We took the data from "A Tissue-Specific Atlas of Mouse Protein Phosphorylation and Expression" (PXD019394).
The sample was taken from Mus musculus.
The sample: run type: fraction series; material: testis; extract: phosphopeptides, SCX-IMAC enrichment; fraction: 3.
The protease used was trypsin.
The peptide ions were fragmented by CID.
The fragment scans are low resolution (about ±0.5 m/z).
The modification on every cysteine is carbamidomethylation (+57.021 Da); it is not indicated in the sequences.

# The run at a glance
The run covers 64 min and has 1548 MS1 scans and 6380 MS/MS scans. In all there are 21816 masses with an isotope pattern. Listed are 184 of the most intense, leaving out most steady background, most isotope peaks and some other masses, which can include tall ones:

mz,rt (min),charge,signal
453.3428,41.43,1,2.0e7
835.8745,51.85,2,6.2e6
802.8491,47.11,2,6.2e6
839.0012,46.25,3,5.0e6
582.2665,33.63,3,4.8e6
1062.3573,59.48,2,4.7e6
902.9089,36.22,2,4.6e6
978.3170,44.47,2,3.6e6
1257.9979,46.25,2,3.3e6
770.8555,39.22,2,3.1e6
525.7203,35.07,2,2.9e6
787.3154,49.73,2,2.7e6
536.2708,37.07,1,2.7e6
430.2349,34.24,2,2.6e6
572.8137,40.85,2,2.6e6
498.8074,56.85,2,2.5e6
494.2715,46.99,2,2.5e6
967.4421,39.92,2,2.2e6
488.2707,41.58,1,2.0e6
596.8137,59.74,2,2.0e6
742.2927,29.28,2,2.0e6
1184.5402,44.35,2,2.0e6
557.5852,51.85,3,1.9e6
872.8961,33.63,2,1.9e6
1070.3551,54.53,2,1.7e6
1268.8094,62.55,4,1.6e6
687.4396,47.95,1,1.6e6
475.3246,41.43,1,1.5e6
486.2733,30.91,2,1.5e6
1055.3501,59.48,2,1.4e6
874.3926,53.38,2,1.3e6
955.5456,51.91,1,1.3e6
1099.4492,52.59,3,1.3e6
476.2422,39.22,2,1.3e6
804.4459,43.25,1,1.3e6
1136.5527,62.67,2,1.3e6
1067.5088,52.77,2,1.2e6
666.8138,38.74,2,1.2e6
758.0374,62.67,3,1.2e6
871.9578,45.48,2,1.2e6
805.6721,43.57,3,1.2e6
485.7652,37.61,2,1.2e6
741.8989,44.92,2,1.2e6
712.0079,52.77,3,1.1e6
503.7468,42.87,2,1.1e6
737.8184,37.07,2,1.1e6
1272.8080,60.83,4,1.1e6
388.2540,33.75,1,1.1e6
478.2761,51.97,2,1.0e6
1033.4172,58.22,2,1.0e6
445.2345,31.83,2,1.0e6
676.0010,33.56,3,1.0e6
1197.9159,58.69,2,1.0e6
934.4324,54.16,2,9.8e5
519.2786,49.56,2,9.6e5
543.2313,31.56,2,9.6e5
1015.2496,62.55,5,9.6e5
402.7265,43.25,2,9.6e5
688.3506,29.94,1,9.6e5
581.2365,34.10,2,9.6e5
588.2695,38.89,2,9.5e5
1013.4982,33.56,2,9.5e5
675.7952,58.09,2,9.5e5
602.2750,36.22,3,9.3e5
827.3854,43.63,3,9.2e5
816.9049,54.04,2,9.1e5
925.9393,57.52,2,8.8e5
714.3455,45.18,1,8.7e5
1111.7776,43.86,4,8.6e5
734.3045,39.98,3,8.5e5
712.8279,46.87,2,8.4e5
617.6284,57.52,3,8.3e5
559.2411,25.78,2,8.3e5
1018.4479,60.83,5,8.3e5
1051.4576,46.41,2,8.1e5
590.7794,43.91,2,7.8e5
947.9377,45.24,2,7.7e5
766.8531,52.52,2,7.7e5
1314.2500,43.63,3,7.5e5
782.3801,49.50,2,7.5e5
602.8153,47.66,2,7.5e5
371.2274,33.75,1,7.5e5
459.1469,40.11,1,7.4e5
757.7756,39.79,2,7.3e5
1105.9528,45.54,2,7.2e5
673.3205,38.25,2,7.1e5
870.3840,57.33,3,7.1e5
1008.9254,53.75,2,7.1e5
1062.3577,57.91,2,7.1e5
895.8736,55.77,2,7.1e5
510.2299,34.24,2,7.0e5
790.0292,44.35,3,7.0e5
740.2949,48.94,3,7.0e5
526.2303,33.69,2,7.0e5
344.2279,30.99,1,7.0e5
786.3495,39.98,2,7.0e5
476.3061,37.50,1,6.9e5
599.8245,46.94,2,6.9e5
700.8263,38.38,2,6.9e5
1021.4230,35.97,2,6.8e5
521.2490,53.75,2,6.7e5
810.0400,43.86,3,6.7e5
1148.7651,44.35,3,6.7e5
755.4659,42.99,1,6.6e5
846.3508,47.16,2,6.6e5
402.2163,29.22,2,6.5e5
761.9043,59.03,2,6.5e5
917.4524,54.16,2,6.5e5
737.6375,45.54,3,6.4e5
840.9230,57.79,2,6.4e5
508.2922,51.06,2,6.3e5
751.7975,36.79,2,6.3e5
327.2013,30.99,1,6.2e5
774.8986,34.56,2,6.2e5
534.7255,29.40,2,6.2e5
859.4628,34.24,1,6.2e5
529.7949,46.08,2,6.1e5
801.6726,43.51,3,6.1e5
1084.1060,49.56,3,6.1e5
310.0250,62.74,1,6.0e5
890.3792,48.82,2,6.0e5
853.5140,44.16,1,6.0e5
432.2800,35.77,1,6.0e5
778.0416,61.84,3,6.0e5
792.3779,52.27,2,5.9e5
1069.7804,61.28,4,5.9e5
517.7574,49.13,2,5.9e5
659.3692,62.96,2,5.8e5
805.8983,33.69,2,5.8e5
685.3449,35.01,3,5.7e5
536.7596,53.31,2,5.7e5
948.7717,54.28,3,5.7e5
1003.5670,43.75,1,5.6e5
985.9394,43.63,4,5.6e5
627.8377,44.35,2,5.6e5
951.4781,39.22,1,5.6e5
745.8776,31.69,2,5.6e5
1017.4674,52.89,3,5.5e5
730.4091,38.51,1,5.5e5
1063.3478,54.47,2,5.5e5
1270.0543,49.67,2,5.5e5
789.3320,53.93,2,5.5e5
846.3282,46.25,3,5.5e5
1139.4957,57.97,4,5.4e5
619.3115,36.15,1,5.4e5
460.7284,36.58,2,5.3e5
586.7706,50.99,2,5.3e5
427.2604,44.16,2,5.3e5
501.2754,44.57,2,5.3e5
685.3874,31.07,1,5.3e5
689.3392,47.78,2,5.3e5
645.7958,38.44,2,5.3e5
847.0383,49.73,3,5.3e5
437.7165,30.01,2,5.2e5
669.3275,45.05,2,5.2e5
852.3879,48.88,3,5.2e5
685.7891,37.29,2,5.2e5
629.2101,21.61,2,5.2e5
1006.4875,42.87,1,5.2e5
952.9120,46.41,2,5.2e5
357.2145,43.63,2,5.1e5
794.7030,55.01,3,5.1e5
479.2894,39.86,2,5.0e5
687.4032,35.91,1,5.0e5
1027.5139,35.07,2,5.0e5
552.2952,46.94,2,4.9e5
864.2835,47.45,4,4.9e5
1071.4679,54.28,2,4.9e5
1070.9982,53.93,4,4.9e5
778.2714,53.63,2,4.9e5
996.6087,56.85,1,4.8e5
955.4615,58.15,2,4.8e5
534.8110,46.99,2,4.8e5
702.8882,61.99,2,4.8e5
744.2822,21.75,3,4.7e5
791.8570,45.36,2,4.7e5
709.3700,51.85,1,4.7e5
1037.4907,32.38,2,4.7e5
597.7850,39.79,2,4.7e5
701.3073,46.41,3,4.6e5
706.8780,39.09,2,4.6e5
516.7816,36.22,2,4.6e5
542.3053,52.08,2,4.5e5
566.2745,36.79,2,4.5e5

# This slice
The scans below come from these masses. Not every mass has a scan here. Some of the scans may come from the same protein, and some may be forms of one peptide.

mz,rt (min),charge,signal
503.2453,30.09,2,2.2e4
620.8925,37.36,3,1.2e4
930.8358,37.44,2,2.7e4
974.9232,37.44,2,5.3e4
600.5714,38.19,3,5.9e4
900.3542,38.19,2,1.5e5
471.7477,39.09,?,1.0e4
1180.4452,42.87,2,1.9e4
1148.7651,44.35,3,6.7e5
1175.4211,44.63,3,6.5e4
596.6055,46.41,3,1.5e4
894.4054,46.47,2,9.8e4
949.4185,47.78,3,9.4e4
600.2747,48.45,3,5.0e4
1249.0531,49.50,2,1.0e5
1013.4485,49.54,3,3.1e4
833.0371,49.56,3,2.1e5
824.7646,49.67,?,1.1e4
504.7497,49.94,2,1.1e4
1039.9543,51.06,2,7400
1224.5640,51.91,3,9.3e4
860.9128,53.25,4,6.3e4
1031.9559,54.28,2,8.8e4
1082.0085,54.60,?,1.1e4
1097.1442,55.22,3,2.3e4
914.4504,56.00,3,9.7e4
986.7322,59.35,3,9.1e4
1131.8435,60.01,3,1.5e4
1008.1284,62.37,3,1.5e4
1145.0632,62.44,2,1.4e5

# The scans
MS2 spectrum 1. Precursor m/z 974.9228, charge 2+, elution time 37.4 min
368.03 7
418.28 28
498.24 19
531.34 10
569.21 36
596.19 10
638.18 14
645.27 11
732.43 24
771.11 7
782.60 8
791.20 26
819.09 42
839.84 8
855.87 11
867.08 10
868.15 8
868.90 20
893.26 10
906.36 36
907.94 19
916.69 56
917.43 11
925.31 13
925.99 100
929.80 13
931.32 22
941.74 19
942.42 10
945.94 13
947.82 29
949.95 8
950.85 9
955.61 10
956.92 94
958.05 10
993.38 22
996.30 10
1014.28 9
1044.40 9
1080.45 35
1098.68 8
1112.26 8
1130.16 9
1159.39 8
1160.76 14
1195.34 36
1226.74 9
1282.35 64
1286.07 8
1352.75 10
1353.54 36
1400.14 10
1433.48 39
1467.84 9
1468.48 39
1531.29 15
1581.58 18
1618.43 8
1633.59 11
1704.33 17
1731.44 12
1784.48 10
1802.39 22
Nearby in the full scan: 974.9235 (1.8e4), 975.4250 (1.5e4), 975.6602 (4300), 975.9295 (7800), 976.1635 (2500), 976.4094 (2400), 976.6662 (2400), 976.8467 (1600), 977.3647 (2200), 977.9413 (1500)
Peaks accounted for: {"y4": 418.28, "y5": 531.34, "y6": 645.27, "y7": 732.43, "y8": 819.09, "y9": 906.36, "y10": 993.38, "y11": 1080.45, "y12": 1195.34, "y13": 1282.35, "y14": 1353.54, "y15": 1468.48, "y16": 1581.58, "y16²⁺": 791.20, "y17²⁺": 855.87, "b3": 368.03, "b5": 596.19, "b8": 868.90, "b11": 1130.16, "b15": 1531.29, "b16": 1618.43, "b17": 1731.44, "b18": 1802.39, "b5-H3PO4": 498.24, "b6-H3PO4": 569.21, "b8-H3PO4": 771.11, "b11-H2O": 1112.26, "b15-H3PO4": 1433.48, "b17-H3PO4": 1633.59, "b18-H2O": 1784.48, "parent-H3PO4²⁺": 925.99}
Best match: S[+79.9663]AELDASDSSSSSNLSLAK
Reliability: 0.99
Source protein: MAP/microtubule affinity-regulating kinase 3 (Mark3, Q03141)

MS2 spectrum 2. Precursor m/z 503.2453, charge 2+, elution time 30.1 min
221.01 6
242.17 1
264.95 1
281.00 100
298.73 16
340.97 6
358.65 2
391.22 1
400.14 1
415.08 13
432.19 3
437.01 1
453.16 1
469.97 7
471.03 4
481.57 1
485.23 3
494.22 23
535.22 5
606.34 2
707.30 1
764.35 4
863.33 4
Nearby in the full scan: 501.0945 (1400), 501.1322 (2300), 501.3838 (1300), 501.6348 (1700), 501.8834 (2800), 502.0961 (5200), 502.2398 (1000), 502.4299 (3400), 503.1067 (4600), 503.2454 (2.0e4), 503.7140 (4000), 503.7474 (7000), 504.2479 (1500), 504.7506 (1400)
Peaks accounted for: {"y3": 391.22, "y5": 535.22, "y8": 764.35, "y9": 863.33, "y9²⁺": 432.19, "b3-H2O": 281.00, "parent-H2O²⁺": 494.22}
Best match: [+43.0058]-VVGTAGSDEK
Reliability: 0.90
Source protein: Prostaglandin reductase 1 (Ptgr1, Q91YR9)

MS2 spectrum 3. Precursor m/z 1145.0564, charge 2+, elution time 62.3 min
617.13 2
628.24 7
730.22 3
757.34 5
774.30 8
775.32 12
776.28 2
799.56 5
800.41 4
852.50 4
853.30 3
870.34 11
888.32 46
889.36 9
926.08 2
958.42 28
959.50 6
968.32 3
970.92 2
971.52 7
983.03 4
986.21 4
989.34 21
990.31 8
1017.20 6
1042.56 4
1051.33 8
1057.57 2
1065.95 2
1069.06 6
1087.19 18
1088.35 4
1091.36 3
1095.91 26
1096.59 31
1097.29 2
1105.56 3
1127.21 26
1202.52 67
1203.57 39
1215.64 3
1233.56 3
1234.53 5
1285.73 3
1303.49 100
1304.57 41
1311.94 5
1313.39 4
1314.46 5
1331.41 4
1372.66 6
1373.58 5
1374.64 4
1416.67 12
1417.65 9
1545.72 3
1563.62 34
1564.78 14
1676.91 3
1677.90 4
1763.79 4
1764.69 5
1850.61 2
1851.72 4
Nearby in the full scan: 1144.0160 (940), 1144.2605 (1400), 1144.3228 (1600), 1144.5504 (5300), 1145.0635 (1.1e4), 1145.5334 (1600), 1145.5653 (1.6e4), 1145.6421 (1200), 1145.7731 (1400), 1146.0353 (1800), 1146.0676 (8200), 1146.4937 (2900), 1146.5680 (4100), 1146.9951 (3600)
Peaks accounted for: {"y7": 774.30, "y9": 958.42, "y10": 1105.56, "y11": 1202.52, "y12": 1303.49, "y13": 1416.67, "y14": 1563.62, "y15": 1676.91, "y16": 1763.79, "y17²⁺": 926.08, "y19²⁺": 1065.95, "b9": 986.21, "b12": 1331.41, "y7-NH3": 757.34, "y14-H2O": 1545.72, "b7-H3PO4": 628.24, "b8-H3PO4": 775.32, "b9-H3PO4": 888.32, "b9-H2O": 968.32, "b10-H3PO4": 989.34, "b12-H3PO4": 1233.56, "parent-H3PO4²⁺": 1095.91, "b8-H3PO4 M+1": 776.28, "b9-H3PO4 M+1": 889.36, "y9 M+1": 959.50, "b10-H3PO4 M+1": 990.31, "y11 M+1": 1203.57, "y12 M+1": 1304.57, "y14 M+1": 1564.78, "y15 M+1": 1677.90, "y16 M+1": 1764.69}
Best match: SAS[+79.9663]LSSLFITPFPSPNSSLTR
Reliability: 0.55
Competing matches: S[+79.9663]ASLSSLFITPFPSPNSSLTR (confidence 0.35); SASLS[+79.9663]SLFITPFPSPNSSLTR (confidence 0.10)
Positional isomers that this scan does not fully resolve.
Source protein: Folliculin-interacting protein 1 (Fnip1, Q68FD7)

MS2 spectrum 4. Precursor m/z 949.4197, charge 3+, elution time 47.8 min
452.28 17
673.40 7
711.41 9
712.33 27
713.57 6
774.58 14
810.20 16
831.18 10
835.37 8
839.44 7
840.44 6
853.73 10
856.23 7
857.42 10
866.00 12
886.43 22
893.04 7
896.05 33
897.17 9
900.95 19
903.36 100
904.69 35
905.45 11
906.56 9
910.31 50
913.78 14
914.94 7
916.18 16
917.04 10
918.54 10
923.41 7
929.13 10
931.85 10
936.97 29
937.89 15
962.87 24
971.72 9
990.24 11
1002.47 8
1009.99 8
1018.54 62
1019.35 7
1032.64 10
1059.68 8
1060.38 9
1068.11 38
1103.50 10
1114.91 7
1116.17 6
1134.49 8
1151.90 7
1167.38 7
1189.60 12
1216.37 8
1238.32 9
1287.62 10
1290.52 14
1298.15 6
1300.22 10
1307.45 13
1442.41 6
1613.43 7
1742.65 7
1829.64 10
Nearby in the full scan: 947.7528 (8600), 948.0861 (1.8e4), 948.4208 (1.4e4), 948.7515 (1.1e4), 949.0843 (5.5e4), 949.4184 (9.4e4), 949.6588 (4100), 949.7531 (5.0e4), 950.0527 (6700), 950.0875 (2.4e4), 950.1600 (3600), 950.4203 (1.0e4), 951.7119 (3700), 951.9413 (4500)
Peaks accounted for: {"y8": 903.36, "y8²⁺": 452.28, "y10": 1103.50, "y12²⁺": 673.40, "y14²⁺": 774.58, "y15²⁺": 831.18, "y19²⁺": 990.24, "y20²⁺": 1018.54, "y21²⁺": 1068.11, "b7": 711.41, "b8": 810.20, "b17": 1613.43, "b18": 1742.65, "b19": 1829.64, "b23²⁺": 1134.49, "y8-NH3": 886.43, "b8-H3PO4": 712.33, "b10-H3PO4": 856.23, "b13-H2O": 1167.38, "b15-H3PO4": 1287.62, "b20-H3PO4²⁺": 923.41, "b20-H2O²⁺": 962.87, "b26-H2O²⁺": 1290.52, "a9": 839.44, "b21-H3PO4²⁺ or b20²⁺": 971.72}
Best match: NGSDS[+79.9663]GLVGSGSSISDLESLPNNNSETK isolated at M+1
Reliability: 0.45
Competing matches: NGS[+79.9663]DSGLVGSGSSISDLESLPNNNSETK isolated at M+1 (confidence 0.40)
Positional isomers that this scan does not fully resolve.
Source protein: Interferon gamma receptor 1 (Ifngr1, P15261)

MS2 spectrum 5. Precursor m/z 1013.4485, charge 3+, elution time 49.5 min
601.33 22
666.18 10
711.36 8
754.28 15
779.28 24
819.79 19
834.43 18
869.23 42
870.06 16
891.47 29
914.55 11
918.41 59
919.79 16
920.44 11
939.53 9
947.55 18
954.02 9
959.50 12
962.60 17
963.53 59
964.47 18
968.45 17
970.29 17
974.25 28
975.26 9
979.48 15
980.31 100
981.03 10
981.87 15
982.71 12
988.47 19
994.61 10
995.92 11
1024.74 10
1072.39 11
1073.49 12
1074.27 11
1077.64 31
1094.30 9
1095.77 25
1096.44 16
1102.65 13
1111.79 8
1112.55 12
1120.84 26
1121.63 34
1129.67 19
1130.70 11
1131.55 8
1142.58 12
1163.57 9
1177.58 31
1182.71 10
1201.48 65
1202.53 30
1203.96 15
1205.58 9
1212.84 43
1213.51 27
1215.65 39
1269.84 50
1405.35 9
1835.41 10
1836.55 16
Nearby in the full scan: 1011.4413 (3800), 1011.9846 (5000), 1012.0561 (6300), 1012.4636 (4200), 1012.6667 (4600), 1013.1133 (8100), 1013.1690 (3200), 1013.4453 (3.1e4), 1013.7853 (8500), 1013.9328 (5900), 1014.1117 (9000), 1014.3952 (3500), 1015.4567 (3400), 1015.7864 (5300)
Peaks accounted for: {"y7": 779.28, "y17²⁺": 919.79, "y18²⁺": 963.53, "y20²⁺": 1077.64, "y22²⁺": 1177.58, "y24²⁺": 1269.84, "y26³⁺": 918.41, "y27²⁺": 1405.35, "y28³⁺": 970.29, "b11": 1112.55, "y18-H3PO4²⁺": 914.55, "b23-H3PO4²⁺": 1129.67, "y21²⁺ or b22-H2O²⁺": 1120.84, "y23²⁺ or b24-H3PO4²⁺": 1212.84, "parent-H3PO4³⁺": 980.31}
Best match: EVGDVIALSDISPS[+79.9663]GAADHSQEPS[+79.9663]PVGSR isolated at M+1
Reliability: 0.30
Competing matches: EVGDVIALSDISPSGAADHS[+79.9663]QEPS[+79.9663]PVGSR isolated at M+1 (confidence 0.20); EVGDVIALSDIS[+79.9663]PSGAADHSQEPS[+79.9663]PVGSR isolated at M+1 (confidence 0.10); EVGDVIALSDISPSGAADHSQEPS[+79.9663]PVGS[+79.9663]R isolated at M+1 (confidence 0.10); something unlisted (confidence 0.30)
Positional isomers that this scan does not fully resolve.
Source protein: Protein Aster-A (Gramd1a, Q8VEF1), if the peptide is right

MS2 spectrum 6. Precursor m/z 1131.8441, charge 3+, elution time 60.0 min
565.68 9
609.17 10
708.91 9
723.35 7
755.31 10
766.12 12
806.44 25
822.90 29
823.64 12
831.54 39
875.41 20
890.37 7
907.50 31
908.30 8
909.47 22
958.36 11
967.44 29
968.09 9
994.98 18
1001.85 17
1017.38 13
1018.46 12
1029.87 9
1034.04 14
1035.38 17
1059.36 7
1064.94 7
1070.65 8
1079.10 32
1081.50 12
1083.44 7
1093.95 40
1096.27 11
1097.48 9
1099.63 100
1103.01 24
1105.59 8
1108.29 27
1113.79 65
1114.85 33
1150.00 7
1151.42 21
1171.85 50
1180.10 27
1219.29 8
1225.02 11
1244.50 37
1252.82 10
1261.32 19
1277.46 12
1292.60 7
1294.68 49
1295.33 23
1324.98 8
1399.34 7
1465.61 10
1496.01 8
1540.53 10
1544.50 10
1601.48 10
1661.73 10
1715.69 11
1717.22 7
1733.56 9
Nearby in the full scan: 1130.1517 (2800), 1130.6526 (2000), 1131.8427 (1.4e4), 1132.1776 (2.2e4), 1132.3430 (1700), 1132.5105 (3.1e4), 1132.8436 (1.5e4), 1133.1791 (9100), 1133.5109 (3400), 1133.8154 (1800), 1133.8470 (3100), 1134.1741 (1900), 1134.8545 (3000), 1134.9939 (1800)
Peaks accounted for: {"y6": 806.44, "y7": 907.50, "y8": 1035.38, "y14": 1661.73, "y14²⁺": 831.54, "y15²⁺": 875.41, "y17²⁺": 967.44, "y19²⁺": 1079.10, "y22²⁺": 1252.82, "b16²⁺": 823.64, "b23²⁺": 1180.10, "b24²⁺": 1244.50, "y18-H3PO4²⁺": 1001.85, "b29-H3PO4²⁺": 1496.01, "b30-H2O²⁺": 1601.48, "b13 or b25²⁺": 1294.68, "parent-H3PO4³⁺": 1099.63, "y7 M+1": 908.30}
Best match: IASSSSENNFLSGS[+79.9663]PSSPMGDILQTPQFQMR
Reliability: 0.55
Competing matches: IASSSSENNFLSGSPSS[+79.9663]PMGDILQTPQFQMR (confidence 0.10); IASSSSENNFLSGSPS[+79.9663]SPMGDILQTPQFQMR (confidence 0.05); something unlisted (confidence 0.30)
Positional isomers that this scan does not fully resolve.
Source protein: Nuclear mitotic apparatus protein 1 (Numa1, E9Q7G0), if the peptide is right

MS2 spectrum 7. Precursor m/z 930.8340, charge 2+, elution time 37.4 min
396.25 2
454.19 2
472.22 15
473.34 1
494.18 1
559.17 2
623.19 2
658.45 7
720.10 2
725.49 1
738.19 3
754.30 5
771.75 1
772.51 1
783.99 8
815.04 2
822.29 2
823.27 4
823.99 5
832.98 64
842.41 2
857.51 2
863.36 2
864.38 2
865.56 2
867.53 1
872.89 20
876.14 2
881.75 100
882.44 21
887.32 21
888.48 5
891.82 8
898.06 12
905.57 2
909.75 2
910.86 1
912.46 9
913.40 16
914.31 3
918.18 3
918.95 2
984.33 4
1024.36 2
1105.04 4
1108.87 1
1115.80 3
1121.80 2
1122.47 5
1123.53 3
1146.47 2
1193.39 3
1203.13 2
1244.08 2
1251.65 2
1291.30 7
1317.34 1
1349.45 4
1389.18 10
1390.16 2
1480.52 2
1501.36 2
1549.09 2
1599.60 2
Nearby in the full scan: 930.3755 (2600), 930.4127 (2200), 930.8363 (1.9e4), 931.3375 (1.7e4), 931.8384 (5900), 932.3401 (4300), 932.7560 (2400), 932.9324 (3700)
Peaks accounted for: {"y4": 472.22, "y6": 658.45, "y12": 1480.52, "b6": 754.30, "b9": 1203.13, "b11": 1389.18, "y8-H3PO4": 842.41, "y11-H2O": 1349.45, "b4-H3PO4": 396.25, "b7-H3PO4": 823.27, "b11-H3PO4": 1291.30, "b13-H3PO4": 1501.36, "parent-H3PO4²⁺": 881.75, "y4 M+1": 473.34, "b11 M+1": 1390.16}
Best match: RGS[+79.9663]LEMS[+79.9663]S[+79.9663]DGEPLSR
Reliability: 0.95
Source protein: Zinc finger protein AEBP2 (Aebp2, Q9Z248)

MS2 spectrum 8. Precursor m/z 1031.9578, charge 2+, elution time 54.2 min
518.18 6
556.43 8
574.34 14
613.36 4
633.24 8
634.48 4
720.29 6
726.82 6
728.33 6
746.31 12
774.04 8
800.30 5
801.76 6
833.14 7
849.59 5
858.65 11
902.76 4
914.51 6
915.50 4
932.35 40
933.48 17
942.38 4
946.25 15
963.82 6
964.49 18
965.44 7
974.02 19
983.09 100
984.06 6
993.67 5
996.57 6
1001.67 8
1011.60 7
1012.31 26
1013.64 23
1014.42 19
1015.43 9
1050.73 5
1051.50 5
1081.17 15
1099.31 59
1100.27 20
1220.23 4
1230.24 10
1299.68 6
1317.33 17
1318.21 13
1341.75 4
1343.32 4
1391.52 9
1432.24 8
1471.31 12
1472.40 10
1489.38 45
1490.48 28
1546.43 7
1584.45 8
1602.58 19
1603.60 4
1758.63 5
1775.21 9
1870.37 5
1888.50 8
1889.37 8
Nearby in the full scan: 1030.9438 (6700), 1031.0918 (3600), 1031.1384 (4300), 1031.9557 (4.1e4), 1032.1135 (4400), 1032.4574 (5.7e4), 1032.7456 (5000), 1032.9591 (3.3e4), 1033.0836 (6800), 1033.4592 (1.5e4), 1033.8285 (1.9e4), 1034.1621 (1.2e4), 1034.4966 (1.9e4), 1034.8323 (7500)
Peaks accounted for: {"y4": 518.18, "y5": 633.24, "y6": 800.30, "y8": 1012.31, "y9": 1099.31, "y10": 1230.24, "y11": 1317.33, "y12": 1432.24, "y13": 1489.38, "y14": 1602.58, "y14²⁺": 801.76, "y15²⁺": 858.65, "y16²⁺": 932.35, "b5": 574.34, "b7": 746.31, "b9": 964.49, "b17": 1888.50, "y8-H3PO4": 914.51, "y13-H3PO4": 1391.52, "y13-H2O": 1471.31, "y14-H2O": 1584.45, "b5-H2O": 556.43, "b6-H2O": 613.36, "b7-H2O": 728.33, "b9-H2O": 946.25, "b16-NH3": 1758.63, "parent-H3PO4²⁺": 983.09, "y8-H3PO4 M+1": 915.50, "b9 M+1": 965.44, "y9 M+1": 1100.27, "y11 M+1": 1318.21, "y13-H2O M+1": 1472.40, "y13 M+1": 1490.48, "y14 M+1": 1603.60, "b17 M+1": 1889.37}
Best match: VTFLIGDSMSPDS[+79.9663]DTELR
Reliability: 0.50
Competing matches: VTFLIGDSMS[+79.9663]PDSDTELR (confidence 0.50)
Positional isomers that this scan does not fully resolve.
Source protein: Folliculin-interacting protein 1 (Fnip1, Q68FD7)

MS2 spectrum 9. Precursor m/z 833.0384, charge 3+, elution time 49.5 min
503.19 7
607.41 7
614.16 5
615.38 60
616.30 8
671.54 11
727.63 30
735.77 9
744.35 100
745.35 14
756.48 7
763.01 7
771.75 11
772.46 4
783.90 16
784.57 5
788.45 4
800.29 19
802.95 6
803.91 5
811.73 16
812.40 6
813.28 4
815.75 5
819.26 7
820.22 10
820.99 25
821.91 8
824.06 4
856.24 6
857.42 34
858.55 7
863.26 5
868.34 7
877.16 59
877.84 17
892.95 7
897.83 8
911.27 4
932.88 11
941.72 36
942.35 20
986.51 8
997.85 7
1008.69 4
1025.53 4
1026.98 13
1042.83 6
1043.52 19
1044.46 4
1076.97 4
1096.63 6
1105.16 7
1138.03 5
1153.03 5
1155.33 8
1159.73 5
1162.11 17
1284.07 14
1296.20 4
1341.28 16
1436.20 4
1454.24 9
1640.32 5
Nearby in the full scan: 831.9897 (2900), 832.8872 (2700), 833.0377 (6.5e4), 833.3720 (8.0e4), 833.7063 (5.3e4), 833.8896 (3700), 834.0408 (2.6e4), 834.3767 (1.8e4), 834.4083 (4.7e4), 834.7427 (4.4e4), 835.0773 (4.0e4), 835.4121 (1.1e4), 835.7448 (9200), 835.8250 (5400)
Peaks accounted for: {"y5": 615.38, "y6": 744.35, "y7": 857.42, "y8": 986.51, "y9": 1043.52, "y11²⁺": 607.41, "y13²⁺": 735.77, "y17²⁺": 997.85, "y19²⁺": 1076.97, "b6": 503.19, "b11": 1155.33, "b13": 1341.28, "b14": 1454.24, "b14²⁺": 727.63, "b15²⁺": 756.48, "b16²⁺": 820.99, "b17²⁺": 877.16, "b18²⁺": 941.72, "b22²⁺": 1162.11, "y9-H2O": 1025.53, "b16-H3PO4²⁺": 771.75, "b16-H2O²⁺": 811.73, "b17-H2O²⁺": 868.34, "b18-H3PO4²⁺": 892.95, "b18-H2O²⁺": 932.88, "b22-H2O²⁺": 1153.03, "b13²⁺ or y12²⁺": 671.54, "y5 M+1": 616.30, "y6 M+1": 745.35, "y7 M+1": 858.55, "y9 M+1": 1044.46}
Best match: GSAEGTS[+79.9663]DLEQEGLGEIEPTEIR
Reliability: 0.90
Competing matches: GS[+79.9663]AEGTSDLEQEGLGEIEPTEIR (confidence 0.05)
Positional isomers that this scan does not fully resolve.
Source protein: PHD and RING finger domain-containing protein 1 (Phrf1, A6H619)

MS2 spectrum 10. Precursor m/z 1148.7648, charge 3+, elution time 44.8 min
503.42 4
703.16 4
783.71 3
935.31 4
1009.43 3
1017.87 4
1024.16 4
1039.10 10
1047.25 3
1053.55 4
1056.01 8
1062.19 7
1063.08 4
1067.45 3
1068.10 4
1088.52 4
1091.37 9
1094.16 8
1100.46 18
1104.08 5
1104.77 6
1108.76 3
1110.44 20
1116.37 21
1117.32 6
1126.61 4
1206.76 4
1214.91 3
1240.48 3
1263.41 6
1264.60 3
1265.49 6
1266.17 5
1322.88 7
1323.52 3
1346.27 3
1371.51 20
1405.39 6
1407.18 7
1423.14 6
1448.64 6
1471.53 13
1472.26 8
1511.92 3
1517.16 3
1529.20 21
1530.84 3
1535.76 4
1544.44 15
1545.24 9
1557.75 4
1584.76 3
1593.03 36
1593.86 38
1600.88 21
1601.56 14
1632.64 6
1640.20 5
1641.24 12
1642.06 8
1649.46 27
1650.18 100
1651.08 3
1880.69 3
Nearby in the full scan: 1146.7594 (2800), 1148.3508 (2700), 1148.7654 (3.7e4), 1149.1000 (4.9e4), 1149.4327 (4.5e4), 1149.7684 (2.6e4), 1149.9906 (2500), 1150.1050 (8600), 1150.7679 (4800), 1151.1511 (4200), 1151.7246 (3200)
Peaks accounted for: {"y5": 503.42, "y7": 703.16, "y29³⁺": 1110.44, "b21²⁺": 1263.41, "b23²⁺": 1371.51, "b24²⁺": 1407.18, "b25²⁺": 1471.53, "b26²⁺": 1529.20, "b27²⁺": 1557.75, "b27³⁺": 1039.10, "b28²⁺": 1593.03, "b29²⁺": 1649.46, "b29³⁺": 1100.46, "b17-H3PO4": 1880.69, "b18-H3PO4²⁺": 1009.43, "b23-H3PO4²⁺": 1322.88, "b28-H3PO4²⁺": 1544.44, "b29-H3PO4²⁺": 1600.88, "parent-H3PO4³⁺": 1116.37}
Best match: DDGDEEGLLTHS[+79.9663]EEELEHS[+79.9663]QDTDAEDGALQ
Reliability: 0.40
Competing matches: DDGDEEGLLT[+79.9663]HSEEELEHS[+79.9663]QDTDAEDGALQ (confidence 0.35); something unlisted (confidence 0.25)
Positional isomers that this scan does not fully resolve.
Source protein: RNA-binding protein Raly (Raly, Q64012), if the peptide is right

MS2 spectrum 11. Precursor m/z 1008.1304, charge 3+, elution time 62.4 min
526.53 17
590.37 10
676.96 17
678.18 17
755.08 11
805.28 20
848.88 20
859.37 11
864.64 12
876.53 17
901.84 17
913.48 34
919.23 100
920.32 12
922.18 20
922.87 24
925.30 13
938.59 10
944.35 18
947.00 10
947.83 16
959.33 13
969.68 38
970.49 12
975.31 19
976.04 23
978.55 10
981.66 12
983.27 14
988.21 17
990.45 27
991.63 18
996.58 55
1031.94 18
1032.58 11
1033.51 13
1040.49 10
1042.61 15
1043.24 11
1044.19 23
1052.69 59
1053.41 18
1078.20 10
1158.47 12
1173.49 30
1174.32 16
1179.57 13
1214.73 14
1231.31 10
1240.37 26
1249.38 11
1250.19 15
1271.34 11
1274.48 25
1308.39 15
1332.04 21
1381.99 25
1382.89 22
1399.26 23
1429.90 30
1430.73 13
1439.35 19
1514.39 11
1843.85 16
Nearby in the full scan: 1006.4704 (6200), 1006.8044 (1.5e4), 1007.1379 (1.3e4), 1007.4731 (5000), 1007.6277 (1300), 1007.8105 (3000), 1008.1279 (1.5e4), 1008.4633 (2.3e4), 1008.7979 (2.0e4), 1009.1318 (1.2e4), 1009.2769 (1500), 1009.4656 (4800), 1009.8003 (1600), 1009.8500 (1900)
Peaks accounted for: {"y6": 676.96, "y7": 805.28, "y8": 919.23, "y10": 1179.57, "y10²⁺": 590.37, "y11": 1308.39, "y13²⁺": 755.08, "y15²⁺": 876.53, "y17²⁺": 983.27, "y18²⁺": 1040.49, "y22²⁺": 1249.38, "b11": 1158.47, "b12": 1271.34, "b13": 1399.26, "b14": 1514.39, "b17²⁺": 922.18, "b19²⁺": 1052.69, "b22²⁺": 1231.31, "b23²⁺": 1274.48, "b25²⁺": 1381.99, "b10-H3PO4": 959.33, "b16-H2O²⁺": 848.88, "b17-H2O²⁺": 913.48, "b18-H3PO4²⁺": 947.00, "b26-H2O²⁺": 1429.90, "b21²⁺ or b12-H3PO4": 1173.49, "parent-H3PO4³⁺": 975.31, "y8 M+1": 920.32}
Best match: TGS[+79.9663]SICGSLNTLQDSLEFINQDSNTLK
Reliability: 0.40
Competing matches: TGSS[+79.9663]ICGSLNTLQDSLEFINQDSNTLK (confidence 0.35); T[+79.9663]GSSICGSLNTLQDSLEFINQDSNTLK (confidence 0.10); TGSSICGS[+79.9663]LNTLQDSLEFINQDSNTLK (confidence 0.10)
Positional isomers that this scan does not fully resolve.
Source protein: Folliculin-interacting protein 1 (Fnip1, Q68FD7)

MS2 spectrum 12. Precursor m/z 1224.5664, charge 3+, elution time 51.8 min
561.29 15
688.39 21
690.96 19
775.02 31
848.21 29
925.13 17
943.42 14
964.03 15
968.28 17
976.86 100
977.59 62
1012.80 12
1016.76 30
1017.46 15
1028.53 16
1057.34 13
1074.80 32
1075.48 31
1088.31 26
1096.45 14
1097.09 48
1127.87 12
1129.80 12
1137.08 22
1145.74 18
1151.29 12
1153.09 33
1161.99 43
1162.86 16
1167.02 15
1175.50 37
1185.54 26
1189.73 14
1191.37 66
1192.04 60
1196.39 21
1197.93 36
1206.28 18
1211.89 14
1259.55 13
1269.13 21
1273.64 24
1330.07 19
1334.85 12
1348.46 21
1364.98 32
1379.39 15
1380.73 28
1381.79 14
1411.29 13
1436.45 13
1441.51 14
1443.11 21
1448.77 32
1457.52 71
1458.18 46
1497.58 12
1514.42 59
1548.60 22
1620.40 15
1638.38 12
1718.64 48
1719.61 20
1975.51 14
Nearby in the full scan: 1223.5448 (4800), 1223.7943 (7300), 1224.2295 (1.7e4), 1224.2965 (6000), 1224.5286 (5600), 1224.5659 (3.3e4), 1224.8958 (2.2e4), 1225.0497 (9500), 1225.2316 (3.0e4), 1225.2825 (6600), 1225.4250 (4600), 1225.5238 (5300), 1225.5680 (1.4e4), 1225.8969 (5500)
Peaks accounted for: {"y6": 688.39, "y10": 1028.53, "y12": 1196.39, "y14": 1380.73, "y14²⁺": 690.96, "y16": 1548.60, "y16²⁺": 775.02, "y19²⁺": 976.86, "y23²⁺": 1161.99, "y24²⁺": 1197.93, "y30²⁺": 1457.52, "y31²⁺": 1514.42, "y33³⁺": 1075.48, "b13": 1348.46, "b17": 1718.64, "b29²⁺": 1441.51, "b12-H2O": 1259.55, "b20-H3PO4²⁺": 1012.80, "b22-H3PO4²⁺": 1097.09, "b22-H2O²⁺": 1137.08, "b23-H2O²⁺": 1185.54, "b30-H3PO4²⁺": 1443.11, "b23-H3PO4²⁺ or b22²⁺": 1145.74, "parent-H3PO4³⁺": 1191.37, "y14 M+1": 1381.79, "b17 M+1": 1719.61}
Best match: S[+79.9663]LS[+79.9663]PVLPAAHGSAPASDPCFPAPSPAPAATPPEAFK isolated at M+1
Reliability: 0.90
Source protein: Rho guanine nucleotide exchange factor 18 (Arhgef18, Q6P9R4)

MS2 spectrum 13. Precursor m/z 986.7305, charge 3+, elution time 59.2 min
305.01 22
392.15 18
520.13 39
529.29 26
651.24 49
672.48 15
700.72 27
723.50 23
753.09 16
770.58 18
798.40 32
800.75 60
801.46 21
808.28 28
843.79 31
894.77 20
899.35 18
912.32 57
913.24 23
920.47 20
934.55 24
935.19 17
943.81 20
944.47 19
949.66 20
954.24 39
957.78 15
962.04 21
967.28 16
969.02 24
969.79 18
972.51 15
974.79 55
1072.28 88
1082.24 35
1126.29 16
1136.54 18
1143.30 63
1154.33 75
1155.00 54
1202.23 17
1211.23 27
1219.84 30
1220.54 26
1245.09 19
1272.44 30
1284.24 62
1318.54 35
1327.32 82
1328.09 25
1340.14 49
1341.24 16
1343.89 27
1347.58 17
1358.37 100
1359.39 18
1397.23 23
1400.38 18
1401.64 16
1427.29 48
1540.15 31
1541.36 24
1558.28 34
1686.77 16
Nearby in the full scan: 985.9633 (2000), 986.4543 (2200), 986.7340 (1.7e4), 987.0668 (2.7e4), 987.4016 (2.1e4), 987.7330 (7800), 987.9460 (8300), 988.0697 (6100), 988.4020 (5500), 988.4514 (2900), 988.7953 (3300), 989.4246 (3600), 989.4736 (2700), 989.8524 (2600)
Peaks accounted for: {"y3": 305.01, "y4": 392.15, "y5": 520.13, "y6": 651.24, "y7": 798.40, "y8": 912.32, "y9": 1072.28, "y10": 1143.30, "y11": 1272.44, "y12²⁺": 672.48, "y13²⁺": 700.72, "y15²⁺": 800.75, "y22²⁺": 1202.23, "y24²⁺": 1343.89, "b10": 967.28, "b11": 1082.24, "b13": 1358.37, "b14²⁺": 723.50, "b16²⁺": 808.28, "b17²⁺": 843.79, "b19²⁺": 943.81, "b22²⁺": 1154.33, "b23²⁺": 1219.84, "b24²⁺": 1284.24, "b25²⁺": 1327.32, "y10-NH3": 1126.29, "b18-H2O²⁺": 899.35, "b19-H3PO4²⁺": 894.77, "b20-H3PO4²⁺": 974.79, "b25-H2O²⁺": 1318.54, "y26²⁺ or y13": 1400.38, "parent-H3PO4³⁺": 954.24, "y8 M+1": 913.24, "b13 M+1": 1359.39}
Best match: GTGGDS[+79.9663]GPEEDYLSLGAEACNFMQSSAK
Reliability: 0.70
Competing matches: GT[+79.9663]GGDSGPEEDYLSLGAEACNFMQSSAK (confidence 0.30)
Positional isomers that this scan does not fully resolve.
Source protein: Synaptopodin-2 (Synpo2, Q91YE8)

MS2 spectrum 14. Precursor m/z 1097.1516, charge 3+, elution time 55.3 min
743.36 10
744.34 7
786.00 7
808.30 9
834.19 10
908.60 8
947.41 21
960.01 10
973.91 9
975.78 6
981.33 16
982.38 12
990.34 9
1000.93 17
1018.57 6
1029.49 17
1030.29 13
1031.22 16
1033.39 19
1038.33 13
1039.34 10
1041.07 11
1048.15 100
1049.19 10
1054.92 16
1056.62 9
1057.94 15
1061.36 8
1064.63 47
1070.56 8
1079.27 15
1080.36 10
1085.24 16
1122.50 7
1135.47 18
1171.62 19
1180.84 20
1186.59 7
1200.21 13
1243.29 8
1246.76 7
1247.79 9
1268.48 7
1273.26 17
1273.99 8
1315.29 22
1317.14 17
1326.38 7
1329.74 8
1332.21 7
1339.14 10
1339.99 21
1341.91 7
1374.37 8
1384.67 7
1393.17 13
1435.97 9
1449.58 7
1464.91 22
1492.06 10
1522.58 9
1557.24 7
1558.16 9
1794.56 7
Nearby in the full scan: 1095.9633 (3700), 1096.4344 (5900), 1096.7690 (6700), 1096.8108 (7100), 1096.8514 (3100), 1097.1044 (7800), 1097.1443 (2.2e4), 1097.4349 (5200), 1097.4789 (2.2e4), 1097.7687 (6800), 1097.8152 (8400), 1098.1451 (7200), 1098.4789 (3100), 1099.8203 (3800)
Peaks accounted for: {"y7": 743.36, "y9": 947.41, "y10": 1018.57, "y26²⁺": 1393.17, "b20²⁺": 1079.27, "b22²⁺": 1171.62, "b23²⁺": 1200.21, "b28²⁺": 1464.91, "b20-H2O²⁺": 1070.56, "b22-H3PO4²⁺": 1122.50, "b25-H3PO4²⁺": 1268.48, "b30-H3PO4²⁺ or b29²⁺": 1522.58, "parent-H3PO4³⁺": 1064.63}
Best match: S[+79.9663]APPAGDEPLAETES[+79.9663]ESEAELAGFSPVVDVK isolated at M+1
Reliability: 0.20
Competing matches: S[+79.9663]APPAGDEPLAETESES[+79.9663]EAELAGFSPVVDVK isolated at M+1 (confidence 0.20); S[+79.9663]APPAGDEPLAET[+79.9663]ESESEAELAGFSPVVDVK isolated at M+1 (confidence 0.10); something unlisted (confidence 0.50)
Positional isomers that this scan does not fully resolve.
Source protein: Reticulophagy regulator 2 (Retreg2, Q6NS82), if the peptide is right

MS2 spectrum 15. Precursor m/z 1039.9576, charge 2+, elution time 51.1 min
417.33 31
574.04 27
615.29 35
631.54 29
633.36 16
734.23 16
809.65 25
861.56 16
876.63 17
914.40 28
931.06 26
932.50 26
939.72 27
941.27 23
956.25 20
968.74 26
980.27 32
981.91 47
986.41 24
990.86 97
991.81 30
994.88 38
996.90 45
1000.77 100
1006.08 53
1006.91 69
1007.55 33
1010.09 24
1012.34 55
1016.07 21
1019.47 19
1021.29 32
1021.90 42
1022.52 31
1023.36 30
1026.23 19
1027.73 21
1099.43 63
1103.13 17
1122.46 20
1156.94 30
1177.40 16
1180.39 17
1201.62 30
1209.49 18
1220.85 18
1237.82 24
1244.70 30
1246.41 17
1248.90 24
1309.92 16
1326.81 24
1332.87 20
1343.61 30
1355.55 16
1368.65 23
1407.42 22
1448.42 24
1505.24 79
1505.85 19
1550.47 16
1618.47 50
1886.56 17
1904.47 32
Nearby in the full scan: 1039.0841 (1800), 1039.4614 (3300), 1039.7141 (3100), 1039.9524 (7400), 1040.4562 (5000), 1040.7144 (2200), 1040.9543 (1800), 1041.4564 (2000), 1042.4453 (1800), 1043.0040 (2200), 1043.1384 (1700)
Peaks accounted for: {"y3": 417.33, "y5": 633.36, "y8": 932.50, "y9": 1099.43, "y10": 1246.41, "y12": 1448.42, "y13": 1505.24, "y14": 1618.47, "y14²⁺": 809.65, "y16²⁺": 939.72, "b5": 574.04, "b9": 980.27, "b17": 1904.47, "y8-H2O": 914.40, "y13-H3PO4": 1407.42, "y17-H3PO4²⁺": 941.27, "b17-H2O": 1886.56, "parent-H3PO4²⁺": 990.86}
Best match: VTFLIGDSM[+15.9949]S[+79.9663]PDSDTELR
Reliability: 0.50
Competing matches: VTFLIGDSM[+15.9949]SPDS[+79.9663]DTELR (confidence 0.45)
Positional isomers that this scan does not fully resolve.
Source protein: Folliculin-interacting protein 1 (Fnip1, Q68FD7)

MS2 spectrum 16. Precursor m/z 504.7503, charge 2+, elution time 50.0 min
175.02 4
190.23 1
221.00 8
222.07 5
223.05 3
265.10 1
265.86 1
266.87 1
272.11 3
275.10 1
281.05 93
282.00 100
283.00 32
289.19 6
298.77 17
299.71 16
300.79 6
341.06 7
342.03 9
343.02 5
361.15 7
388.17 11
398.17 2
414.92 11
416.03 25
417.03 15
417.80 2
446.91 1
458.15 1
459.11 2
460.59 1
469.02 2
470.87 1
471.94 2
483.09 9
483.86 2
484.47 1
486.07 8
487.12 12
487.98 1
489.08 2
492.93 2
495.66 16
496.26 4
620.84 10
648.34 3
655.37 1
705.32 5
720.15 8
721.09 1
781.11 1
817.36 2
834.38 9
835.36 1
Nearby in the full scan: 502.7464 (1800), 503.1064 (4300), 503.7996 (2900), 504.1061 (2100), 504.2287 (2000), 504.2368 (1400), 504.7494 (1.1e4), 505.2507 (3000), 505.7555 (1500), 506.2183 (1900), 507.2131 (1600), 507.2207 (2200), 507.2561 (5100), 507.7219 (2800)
Peaks accounted for: {"y2": 289.19, "y3": 388.17, "y5": 648.34, "y6": 705.32, "b3": 361.15, "b6": 720.15, "y2-NH3": 272.11, "y7 or b7": 834.38, "parent-H2O²⁺": 495.66, "b6 M+1": 721.09}
Best match: [+43.0058]-MEGFIVNR
Reliability: 0.40
Competing matches: something unlisted (confidence 0.60)
Source protein: Prostaglandin reductase 1 (Ptgr1, Q91YR9), if the peptide is right

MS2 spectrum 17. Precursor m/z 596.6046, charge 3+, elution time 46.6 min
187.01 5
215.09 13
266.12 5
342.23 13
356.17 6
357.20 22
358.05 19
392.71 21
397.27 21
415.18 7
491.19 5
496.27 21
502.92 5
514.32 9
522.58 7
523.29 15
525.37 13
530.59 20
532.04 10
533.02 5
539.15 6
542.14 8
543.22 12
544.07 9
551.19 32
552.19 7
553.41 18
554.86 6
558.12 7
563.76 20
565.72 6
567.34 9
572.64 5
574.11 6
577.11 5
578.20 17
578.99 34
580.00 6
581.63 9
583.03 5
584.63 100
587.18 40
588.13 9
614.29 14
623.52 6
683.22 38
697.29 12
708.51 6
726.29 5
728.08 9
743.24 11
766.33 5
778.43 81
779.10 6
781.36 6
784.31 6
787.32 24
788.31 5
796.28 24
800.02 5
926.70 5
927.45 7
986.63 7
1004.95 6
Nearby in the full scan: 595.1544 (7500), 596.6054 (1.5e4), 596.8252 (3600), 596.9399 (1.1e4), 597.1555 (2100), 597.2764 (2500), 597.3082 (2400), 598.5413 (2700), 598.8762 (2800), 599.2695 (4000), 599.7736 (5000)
Peaks accounted for: {"y5": 683.22, "y5²⁺": 342.23, "y6": 784.31, "y6²⁺": 392.71, "y9²⁺": 523.29, "y10²⁺": 572.64, "y11²⁺": 623.52, "y14²⁺": 787.32, "b2": 215.09, "b5": 543.22, "b7": 743.24, "b10²⁺": 502.92, "b11²⁺": 553.41, "y6-H2O": 766.33, "y9-H2O²⁺": 514.32, "y11-H2O²⁺": 614.29, "y14-H2O²⁺": 778.43, "b5-H2O": 525.37, "b7-NH3": 726.29, "a2": 187.01}
Best match: DVTNLTVGGFTPM[+15.9949]S[+79.9663]PR
Reliability: 0.98
Source protein: Transcription elongation factor SPT5 (Supt5h, O55201)

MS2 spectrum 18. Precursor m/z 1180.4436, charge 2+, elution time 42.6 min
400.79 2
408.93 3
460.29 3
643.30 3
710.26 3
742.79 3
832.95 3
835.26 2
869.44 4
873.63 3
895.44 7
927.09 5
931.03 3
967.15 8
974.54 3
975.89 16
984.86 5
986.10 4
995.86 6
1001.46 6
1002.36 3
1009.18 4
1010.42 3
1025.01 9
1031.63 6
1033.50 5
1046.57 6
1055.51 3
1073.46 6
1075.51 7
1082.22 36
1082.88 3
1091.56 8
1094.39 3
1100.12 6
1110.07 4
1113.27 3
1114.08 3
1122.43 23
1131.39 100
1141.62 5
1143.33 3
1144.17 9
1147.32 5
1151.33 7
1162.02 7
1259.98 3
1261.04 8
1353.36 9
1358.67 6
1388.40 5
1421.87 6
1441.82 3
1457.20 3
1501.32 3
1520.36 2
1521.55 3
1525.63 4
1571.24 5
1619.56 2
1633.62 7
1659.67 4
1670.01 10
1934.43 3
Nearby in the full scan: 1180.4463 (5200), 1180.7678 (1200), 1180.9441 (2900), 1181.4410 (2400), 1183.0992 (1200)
Peaks accounted for: {"y7": 742.79, "y11": 1261.04, "y15": 1670.01, "y18²⁺": 1025.01, "b12": 1358.67, "y9-H2O": 984.86, "b10-H2O": 1082.22, "b15-H3PO4": 1619.56, "a9": 1001.46}
Best match: SGS[+79.9663]PS[+79.9663]DNS[+79.9663]GAEEMEVSLAKPK
Reliability: 0.55
Competing matches: S[+79.9663]GSPS[+79.9663]DNS[+79.9663]GAEEMEVSLAKPK (confidence 0.30); S[+79.9663]GS[+79.9663]PSDNS[+79.9663]GAEEMEVSLAKPK (confidence 0.10)
Positional isomers that this scan does not fully resolve.
Source protein: RAC-alpha serine/threonine-protein kinase (Akt1, P31750)

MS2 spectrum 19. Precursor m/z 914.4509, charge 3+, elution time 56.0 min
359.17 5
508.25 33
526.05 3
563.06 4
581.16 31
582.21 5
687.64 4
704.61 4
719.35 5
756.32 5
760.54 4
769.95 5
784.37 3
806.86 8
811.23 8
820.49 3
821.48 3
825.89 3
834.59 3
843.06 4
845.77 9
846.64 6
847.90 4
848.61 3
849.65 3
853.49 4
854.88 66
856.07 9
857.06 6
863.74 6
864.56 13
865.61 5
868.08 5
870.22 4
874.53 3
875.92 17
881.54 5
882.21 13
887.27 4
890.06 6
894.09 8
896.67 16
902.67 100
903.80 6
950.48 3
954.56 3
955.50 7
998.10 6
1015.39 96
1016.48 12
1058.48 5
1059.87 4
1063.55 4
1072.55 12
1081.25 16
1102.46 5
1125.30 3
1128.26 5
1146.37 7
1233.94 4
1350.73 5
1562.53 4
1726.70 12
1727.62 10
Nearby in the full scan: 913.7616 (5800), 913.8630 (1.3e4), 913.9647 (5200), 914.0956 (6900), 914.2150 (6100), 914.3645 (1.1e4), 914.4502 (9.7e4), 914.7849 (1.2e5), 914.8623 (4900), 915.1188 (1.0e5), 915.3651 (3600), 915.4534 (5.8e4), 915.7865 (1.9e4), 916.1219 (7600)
Peaks accounted for: {"y3": 359.17, "y4": 526.05, "y9": 1015.39, "y9²⁺": 508.25, "y10": 1102.46, "y22²⁺": 1081.25, "b6": 581.16, "b15": 1350.73, "b19": 1726.70, "b19²⁺": 863.74, "y15-H3PO4²⁺": 756.32, "b18-H2O²⁺": 811.23, "b19-H2O²⁺": 854.88, "parent-H3PO4³⁺": 882.21, "b6 M+1": 582.21, "y9 M+1": 1016.48, "b19 M+1": 1727.62}
Best match: TPGVLLPGVGGPSAFGMTSPPPPTS[+79.9663]PSR
Reliability: 0.80
Competing matches: something unlisted (confidence 0.20)
Source protein: E1A-binding protein p400 (Ep400, Q8CHI8), if the peptide is right

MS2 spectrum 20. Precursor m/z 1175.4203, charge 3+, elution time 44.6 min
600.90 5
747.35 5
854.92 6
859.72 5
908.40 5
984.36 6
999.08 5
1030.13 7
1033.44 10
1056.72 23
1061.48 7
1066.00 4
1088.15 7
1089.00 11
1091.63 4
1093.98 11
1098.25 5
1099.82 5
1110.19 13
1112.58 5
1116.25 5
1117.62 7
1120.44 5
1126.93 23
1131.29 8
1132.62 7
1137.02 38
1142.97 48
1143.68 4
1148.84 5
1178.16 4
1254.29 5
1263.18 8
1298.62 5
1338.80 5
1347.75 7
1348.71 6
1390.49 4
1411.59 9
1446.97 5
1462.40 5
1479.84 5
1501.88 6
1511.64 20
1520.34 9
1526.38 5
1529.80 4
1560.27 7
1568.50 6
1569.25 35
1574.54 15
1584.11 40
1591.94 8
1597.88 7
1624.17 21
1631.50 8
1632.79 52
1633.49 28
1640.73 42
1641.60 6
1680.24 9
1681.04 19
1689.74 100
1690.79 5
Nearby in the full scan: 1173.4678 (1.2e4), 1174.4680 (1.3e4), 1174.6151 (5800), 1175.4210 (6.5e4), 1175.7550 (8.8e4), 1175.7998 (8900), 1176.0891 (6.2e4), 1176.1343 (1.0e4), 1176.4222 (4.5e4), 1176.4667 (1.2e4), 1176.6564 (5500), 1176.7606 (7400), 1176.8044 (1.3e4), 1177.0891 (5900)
Peaks accounted for: {"y15²⁺": 854.92, "y22²⁺": 1347.75, "y29³⁺": 1137.02, "b17²⁺": 1030.13, "b23²⁺": 1411.59, "b24²⁺": 1446.97, "b25²⁺": 1511.64, "b26²⁺": 1569.25, "b28²⁺": 1632.79, "b29²⁺": 1689.74, "b29³⁺": 1126.93, "y22-H3PO4²⁺": 1298.62, "b15-H3PO4²⁺": 859.72, "b25-H3PO4²⁺": 1462.40, "b26-H3PO4²⁺": 1520.34, "b28-H3PO4²⁺": 1584.11, "b28-H2O²⁺": 1624.17, "b28-H3PO4³⁺": 1056.72, "b29-H3PO4²⁺": 1640.73, "b29-NH3²⁺ or b29-H2O²⁺": 1681.04, "parent-H3PO4³⁺": 1142.97}
Best match: DDGDEEGLLT[+79.9663]HS[+79.9663]EEELEHS[+79.9663]QDTDAEDGALQ
Reliability: 0.35
Competing matches: DDGDEEGLLT[+79.9663]HS[+79.9663]EEELEHSQDT[+79.9663]DAEDGALQ (confidence 0.35); DDGDEEGLLTHS[+79.9663]EEELEHS[+79.9663]QDT[+79.9663]DAEDGALQ (confidence 0.10); DDGDEEGLLT[+79.9663]HSEEELEHS[+79.9663]QDT[+79.9663]DAEDGALQ (confidence 0.05); something unlisted (confidence 0.15)
Positional isomers that this scan does not fully resolve.
Source protein: RNA-binding protein Raly (Raly, Q64012)

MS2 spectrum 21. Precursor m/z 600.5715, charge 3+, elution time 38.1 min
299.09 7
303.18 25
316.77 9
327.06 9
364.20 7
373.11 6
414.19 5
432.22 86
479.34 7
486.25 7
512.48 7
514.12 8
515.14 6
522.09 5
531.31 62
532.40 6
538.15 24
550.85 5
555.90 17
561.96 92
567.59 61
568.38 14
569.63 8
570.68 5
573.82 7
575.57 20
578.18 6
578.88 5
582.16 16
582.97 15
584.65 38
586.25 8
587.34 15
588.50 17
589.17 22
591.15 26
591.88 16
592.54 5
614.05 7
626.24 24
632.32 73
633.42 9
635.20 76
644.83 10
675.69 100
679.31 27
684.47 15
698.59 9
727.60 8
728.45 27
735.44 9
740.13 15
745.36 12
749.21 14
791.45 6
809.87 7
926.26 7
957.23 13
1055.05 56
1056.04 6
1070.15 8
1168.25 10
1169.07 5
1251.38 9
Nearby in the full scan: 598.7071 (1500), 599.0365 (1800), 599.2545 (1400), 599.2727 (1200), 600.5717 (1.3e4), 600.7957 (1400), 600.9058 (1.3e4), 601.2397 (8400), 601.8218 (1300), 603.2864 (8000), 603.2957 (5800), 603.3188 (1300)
Peaks accounted for: {"y2": 303.18, "y3": 432.22, "y4": 531.31, "y5": 632.32, "y5²⁺": 316.77, "y6": 745.36, "b2": 327.06, "b7": 926.26, "b9": 1168.25, "b9²⁺": 584.65, "b10²⁺": 635.20, "b12²⁺": 749.21, "y8-H2O²⁺": 486.25, "y10-H3PO4²⁺": 587.34, "y11-H3PO4²⁺": 644.83, "y13-H2O²⁺": 809.87, "b8-H3PO4": 957.23, "b8-H3PO4²⁺": 479.34, "b10-H2O": 1251.38, "b10-H3PO4²⁺": 586.25, "b10-H2O²⁺": 626.24, "b11-H2O²⁺": 675.69, "a2": 299.09, "y12-H2O²⁺ or y6-NH3": 728.45, "parent-H3PO4³⁺": 567.59, "y4 M+1": 532.40, "y5 M+1": 633.42, "b9 M+1": 1169.07}
Best match: YYSDS[+79.9663]DDELTVEQR
Reliability: 0.90
Competing matches: YYS[+79.9663]DSDDELTVEQR (confidence 0.10)
Positional isomers that this scan does not fully resolve.
Source protein: Biorientation of chromosomes in cell division protein 1-like 1 (Bod1l, E9Q6J5)

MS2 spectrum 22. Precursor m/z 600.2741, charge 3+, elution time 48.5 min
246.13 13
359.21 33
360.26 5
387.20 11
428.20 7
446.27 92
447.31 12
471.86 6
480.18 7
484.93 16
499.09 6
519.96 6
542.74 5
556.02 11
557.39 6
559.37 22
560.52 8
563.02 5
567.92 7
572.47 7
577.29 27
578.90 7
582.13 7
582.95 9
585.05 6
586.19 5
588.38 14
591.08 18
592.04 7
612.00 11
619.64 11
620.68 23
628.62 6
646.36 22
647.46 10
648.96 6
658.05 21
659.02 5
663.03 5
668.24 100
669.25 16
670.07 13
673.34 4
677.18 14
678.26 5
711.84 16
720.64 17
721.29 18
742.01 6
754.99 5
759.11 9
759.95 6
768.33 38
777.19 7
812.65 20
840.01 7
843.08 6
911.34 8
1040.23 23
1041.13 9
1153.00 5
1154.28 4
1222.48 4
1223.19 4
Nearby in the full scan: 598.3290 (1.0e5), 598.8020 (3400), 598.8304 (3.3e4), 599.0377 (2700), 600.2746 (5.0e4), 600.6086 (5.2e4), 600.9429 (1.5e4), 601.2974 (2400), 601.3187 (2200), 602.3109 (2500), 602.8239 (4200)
Peaks accounted for: {"y2": 246.13, "y3": 359.21, "y4": 446.27, "y5": 559.37, "y6": 646.36, "y9²⁺": 480.18, "y12²⁺": 658.05, "b5": 582.13, "b8": 911.34, "b9": 1040.23, "b10²⁺": 577.29, "b11²⁺": 620.68, "b12²⁺": 677.18, "b13²⁺": 721.29, "b15²⁺": 812.65, "y4-H2O": 428.20, "y12-H2O²⁺": 648.96, "b4-H3PO4": 387.20, "b11-H2O": 1222.48, "b11-H2O²⁺": 612.00, "b12-H2O²⁺": 668.24, "b13-H2O²⁺": 711.84, "b14-H2O²⁺": 768.33, "y3 M+1": 360.26, "y4 M+1": 447.31, "y5 M+1": 560.52, "y6 M+1": 647.46, "b9 M+1": 1041.13}
Best match: ST[+79.9663]SEPEEAELSLSLAR
Reliability: 0.35
Competing matches: S[+79.9663]TSEPEEAELSLSLAR (confidence 0.30); STS[+79.9663]EPEEAELSLSLAR (confidence 0.30)
Positional isomers that this scan does not fully resolve.
Source protein: LysM and putative peptidoglycan-binding domain-containing protein 2 (Lysmd2, Q9D7V2)

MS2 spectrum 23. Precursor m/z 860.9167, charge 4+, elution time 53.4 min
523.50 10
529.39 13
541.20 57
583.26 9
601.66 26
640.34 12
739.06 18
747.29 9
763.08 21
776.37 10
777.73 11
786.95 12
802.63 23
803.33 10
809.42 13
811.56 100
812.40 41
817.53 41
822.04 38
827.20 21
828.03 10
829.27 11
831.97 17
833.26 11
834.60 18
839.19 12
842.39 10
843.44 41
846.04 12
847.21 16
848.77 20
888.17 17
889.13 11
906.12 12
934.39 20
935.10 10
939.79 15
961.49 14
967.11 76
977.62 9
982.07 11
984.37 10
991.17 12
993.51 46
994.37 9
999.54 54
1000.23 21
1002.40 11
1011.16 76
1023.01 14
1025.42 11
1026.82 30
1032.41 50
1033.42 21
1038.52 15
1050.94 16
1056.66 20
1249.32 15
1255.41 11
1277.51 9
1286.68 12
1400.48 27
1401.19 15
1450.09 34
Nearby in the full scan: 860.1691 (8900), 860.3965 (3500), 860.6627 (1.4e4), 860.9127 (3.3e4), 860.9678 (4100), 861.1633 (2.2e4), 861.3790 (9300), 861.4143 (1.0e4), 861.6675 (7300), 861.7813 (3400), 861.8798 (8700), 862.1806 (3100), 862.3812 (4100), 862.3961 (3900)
Peaks accounted for: none
Best match: no reliable match

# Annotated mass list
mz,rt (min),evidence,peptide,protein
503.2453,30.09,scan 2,[+43.0058]-VVGTAGSDEK,Ptgr1
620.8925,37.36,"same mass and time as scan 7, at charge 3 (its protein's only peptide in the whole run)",RGS[+79.9663]LEMS[+79.9663]S[+79.9663]DGEPLSR,Aebp2 (rests on one peptide)
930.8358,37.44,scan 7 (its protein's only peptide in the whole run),RGS[+79.9663]LEMS[+79.9663]S[+79.9663]DGEPLSR,Aebp2 (rests on one peptide)
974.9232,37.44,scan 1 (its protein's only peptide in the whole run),S[+79.9663]AELDASDSSSSSNLSLAK,Mark3 (rests on one peptide)
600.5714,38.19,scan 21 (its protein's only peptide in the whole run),YYSDS[+79.9663]DDELTVEQR (site uncertain),Bod1l (rests on one peptide)
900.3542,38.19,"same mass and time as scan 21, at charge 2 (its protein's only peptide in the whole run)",YYSDS[+79.9663]DDELTVEQR (site uncertain),Bod1l (rests on one peptide)
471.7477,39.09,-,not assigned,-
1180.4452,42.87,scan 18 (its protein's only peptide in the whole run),SGS[+79.9663]PS[+79.9663]DNS[+79.9663]GAEEMEVSLAKPK (site uncertain),Akt1 (rests on one peptide)
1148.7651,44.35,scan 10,DDGDEEGLLTHS[+79.9663]EEELEHS[+79.9663]QDTDAEDGALQ (only a guess),"Raly, if the peptide is right"
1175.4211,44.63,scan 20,DDGDEEGLLT[+79.9663]HS[+79.9663]EEELEHS[+79.9663]QDTDAEDGALQ (site uncertain),Raly
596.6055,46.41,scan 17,DVTNLTVGGFTPM[+15.9949]S[+79.9663]PR,Supt5h
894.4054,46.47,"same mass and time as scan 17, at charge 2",DVTNLTVGGFTPM[+15.9949]S[+79.9663]PR,Supt5h
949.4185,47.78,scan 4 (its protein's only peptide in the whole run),NGSDS[+79.9663]GLVGSGSSISDLESLPNNNSETK isolated at M+1 (site uncertain),Ifngr1 (rests on one peptide)
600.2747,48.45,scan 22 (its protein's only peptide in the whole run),ST[+79.9663]SEPEEAELSLSLAR (site uncertain),Lysmd2 (rests on one peptide)
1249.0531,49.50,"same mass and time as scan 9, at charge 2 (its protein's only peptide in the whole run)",GSAEGTS[+79.9663]DLEQEGLGEIEPTEIR (site uncertain),Phrf1 (rests on one peptide)
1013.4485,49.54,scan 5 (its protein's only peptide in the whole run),EVGDVIALSDISPS[+79.9663]GAADHSQEPS[+79.9663]PVGSR isolated at M+1 (only a guess),"Gramd1a, if the peptide is right (rests on one peptide)"
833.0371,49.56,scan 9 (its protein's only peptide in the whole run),GSAEGTS[+79.9663]DLEQEGLGEIEPTEIR (site uncertain),Phrf1 (rests on one peptide)
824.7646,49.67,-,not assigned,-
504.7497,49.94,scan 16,[+43.0058]-MEGFIVNR (only a guess),"Ptgr1, if the peptide is right"
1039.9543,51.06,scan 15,VTFLIGDSM[+15.9949]S[+79.9663]PDSDTELR (site uncertain),Fnip1
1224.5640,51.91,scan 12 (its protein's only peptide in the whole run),S[+79.9663]LS[+79.9663]PVLPAAHGSAPASDPCFPAPSPAPAATPPEAFK isolated at M+1,Arhgef18 (rests on one peptide)
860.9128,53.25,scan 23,not assigned,-
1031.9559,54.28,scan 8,VTFLIGDSMSPDS[+79.9663]DTELR (site uncertain),Fnip1
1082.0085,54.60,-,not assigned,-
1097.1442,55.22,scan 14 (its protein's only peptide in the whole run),S[+79.9663]APPAGDEPLAETES[+79.9663]ESEAELAGFSPVVDVK isolated at M+1 (only a guess),"Retreg2, if the peptide is right (rests on one peptide)"
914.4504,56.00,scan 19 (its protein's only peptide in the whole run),TPGVLLPGVGGPSAFGMTSPPPPTS[+79.9663]PSR (uncertain),"Ep400, if the peptide is right (rests on one peptide)"
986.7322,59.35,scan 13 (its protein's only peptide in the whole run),GTGGDS[+79.9663]GPEEDYLSLGAEACNFMQSSAK (site uncertain),Synpo2 (rests on one peptide)
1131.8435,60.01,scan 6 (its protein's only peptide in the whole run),IASSSSENNFLSGS[+79.9663]PSSPMGDILQTPQFQMR (uncertain),"Numa1, if the peptide is right (rests on one peptide)"
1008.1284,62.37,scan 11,TGS[+79.9663]SICGSLNTLQDSLEFINQDSNTLK (site uncertain),Fnip1
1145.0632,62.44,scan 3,SAS[+79.9663]LSSLFITPFPSPNSSLTR (site uncertain),Fnip1

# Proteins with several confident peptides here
- Scans 3, 8, 11 and 15: 3 peptides of Folliculin-interacting protein 1 (Fnip1, Q68FD7). These scans cover residues 167-193, 259-279 and 751-768 of its 1165 residues.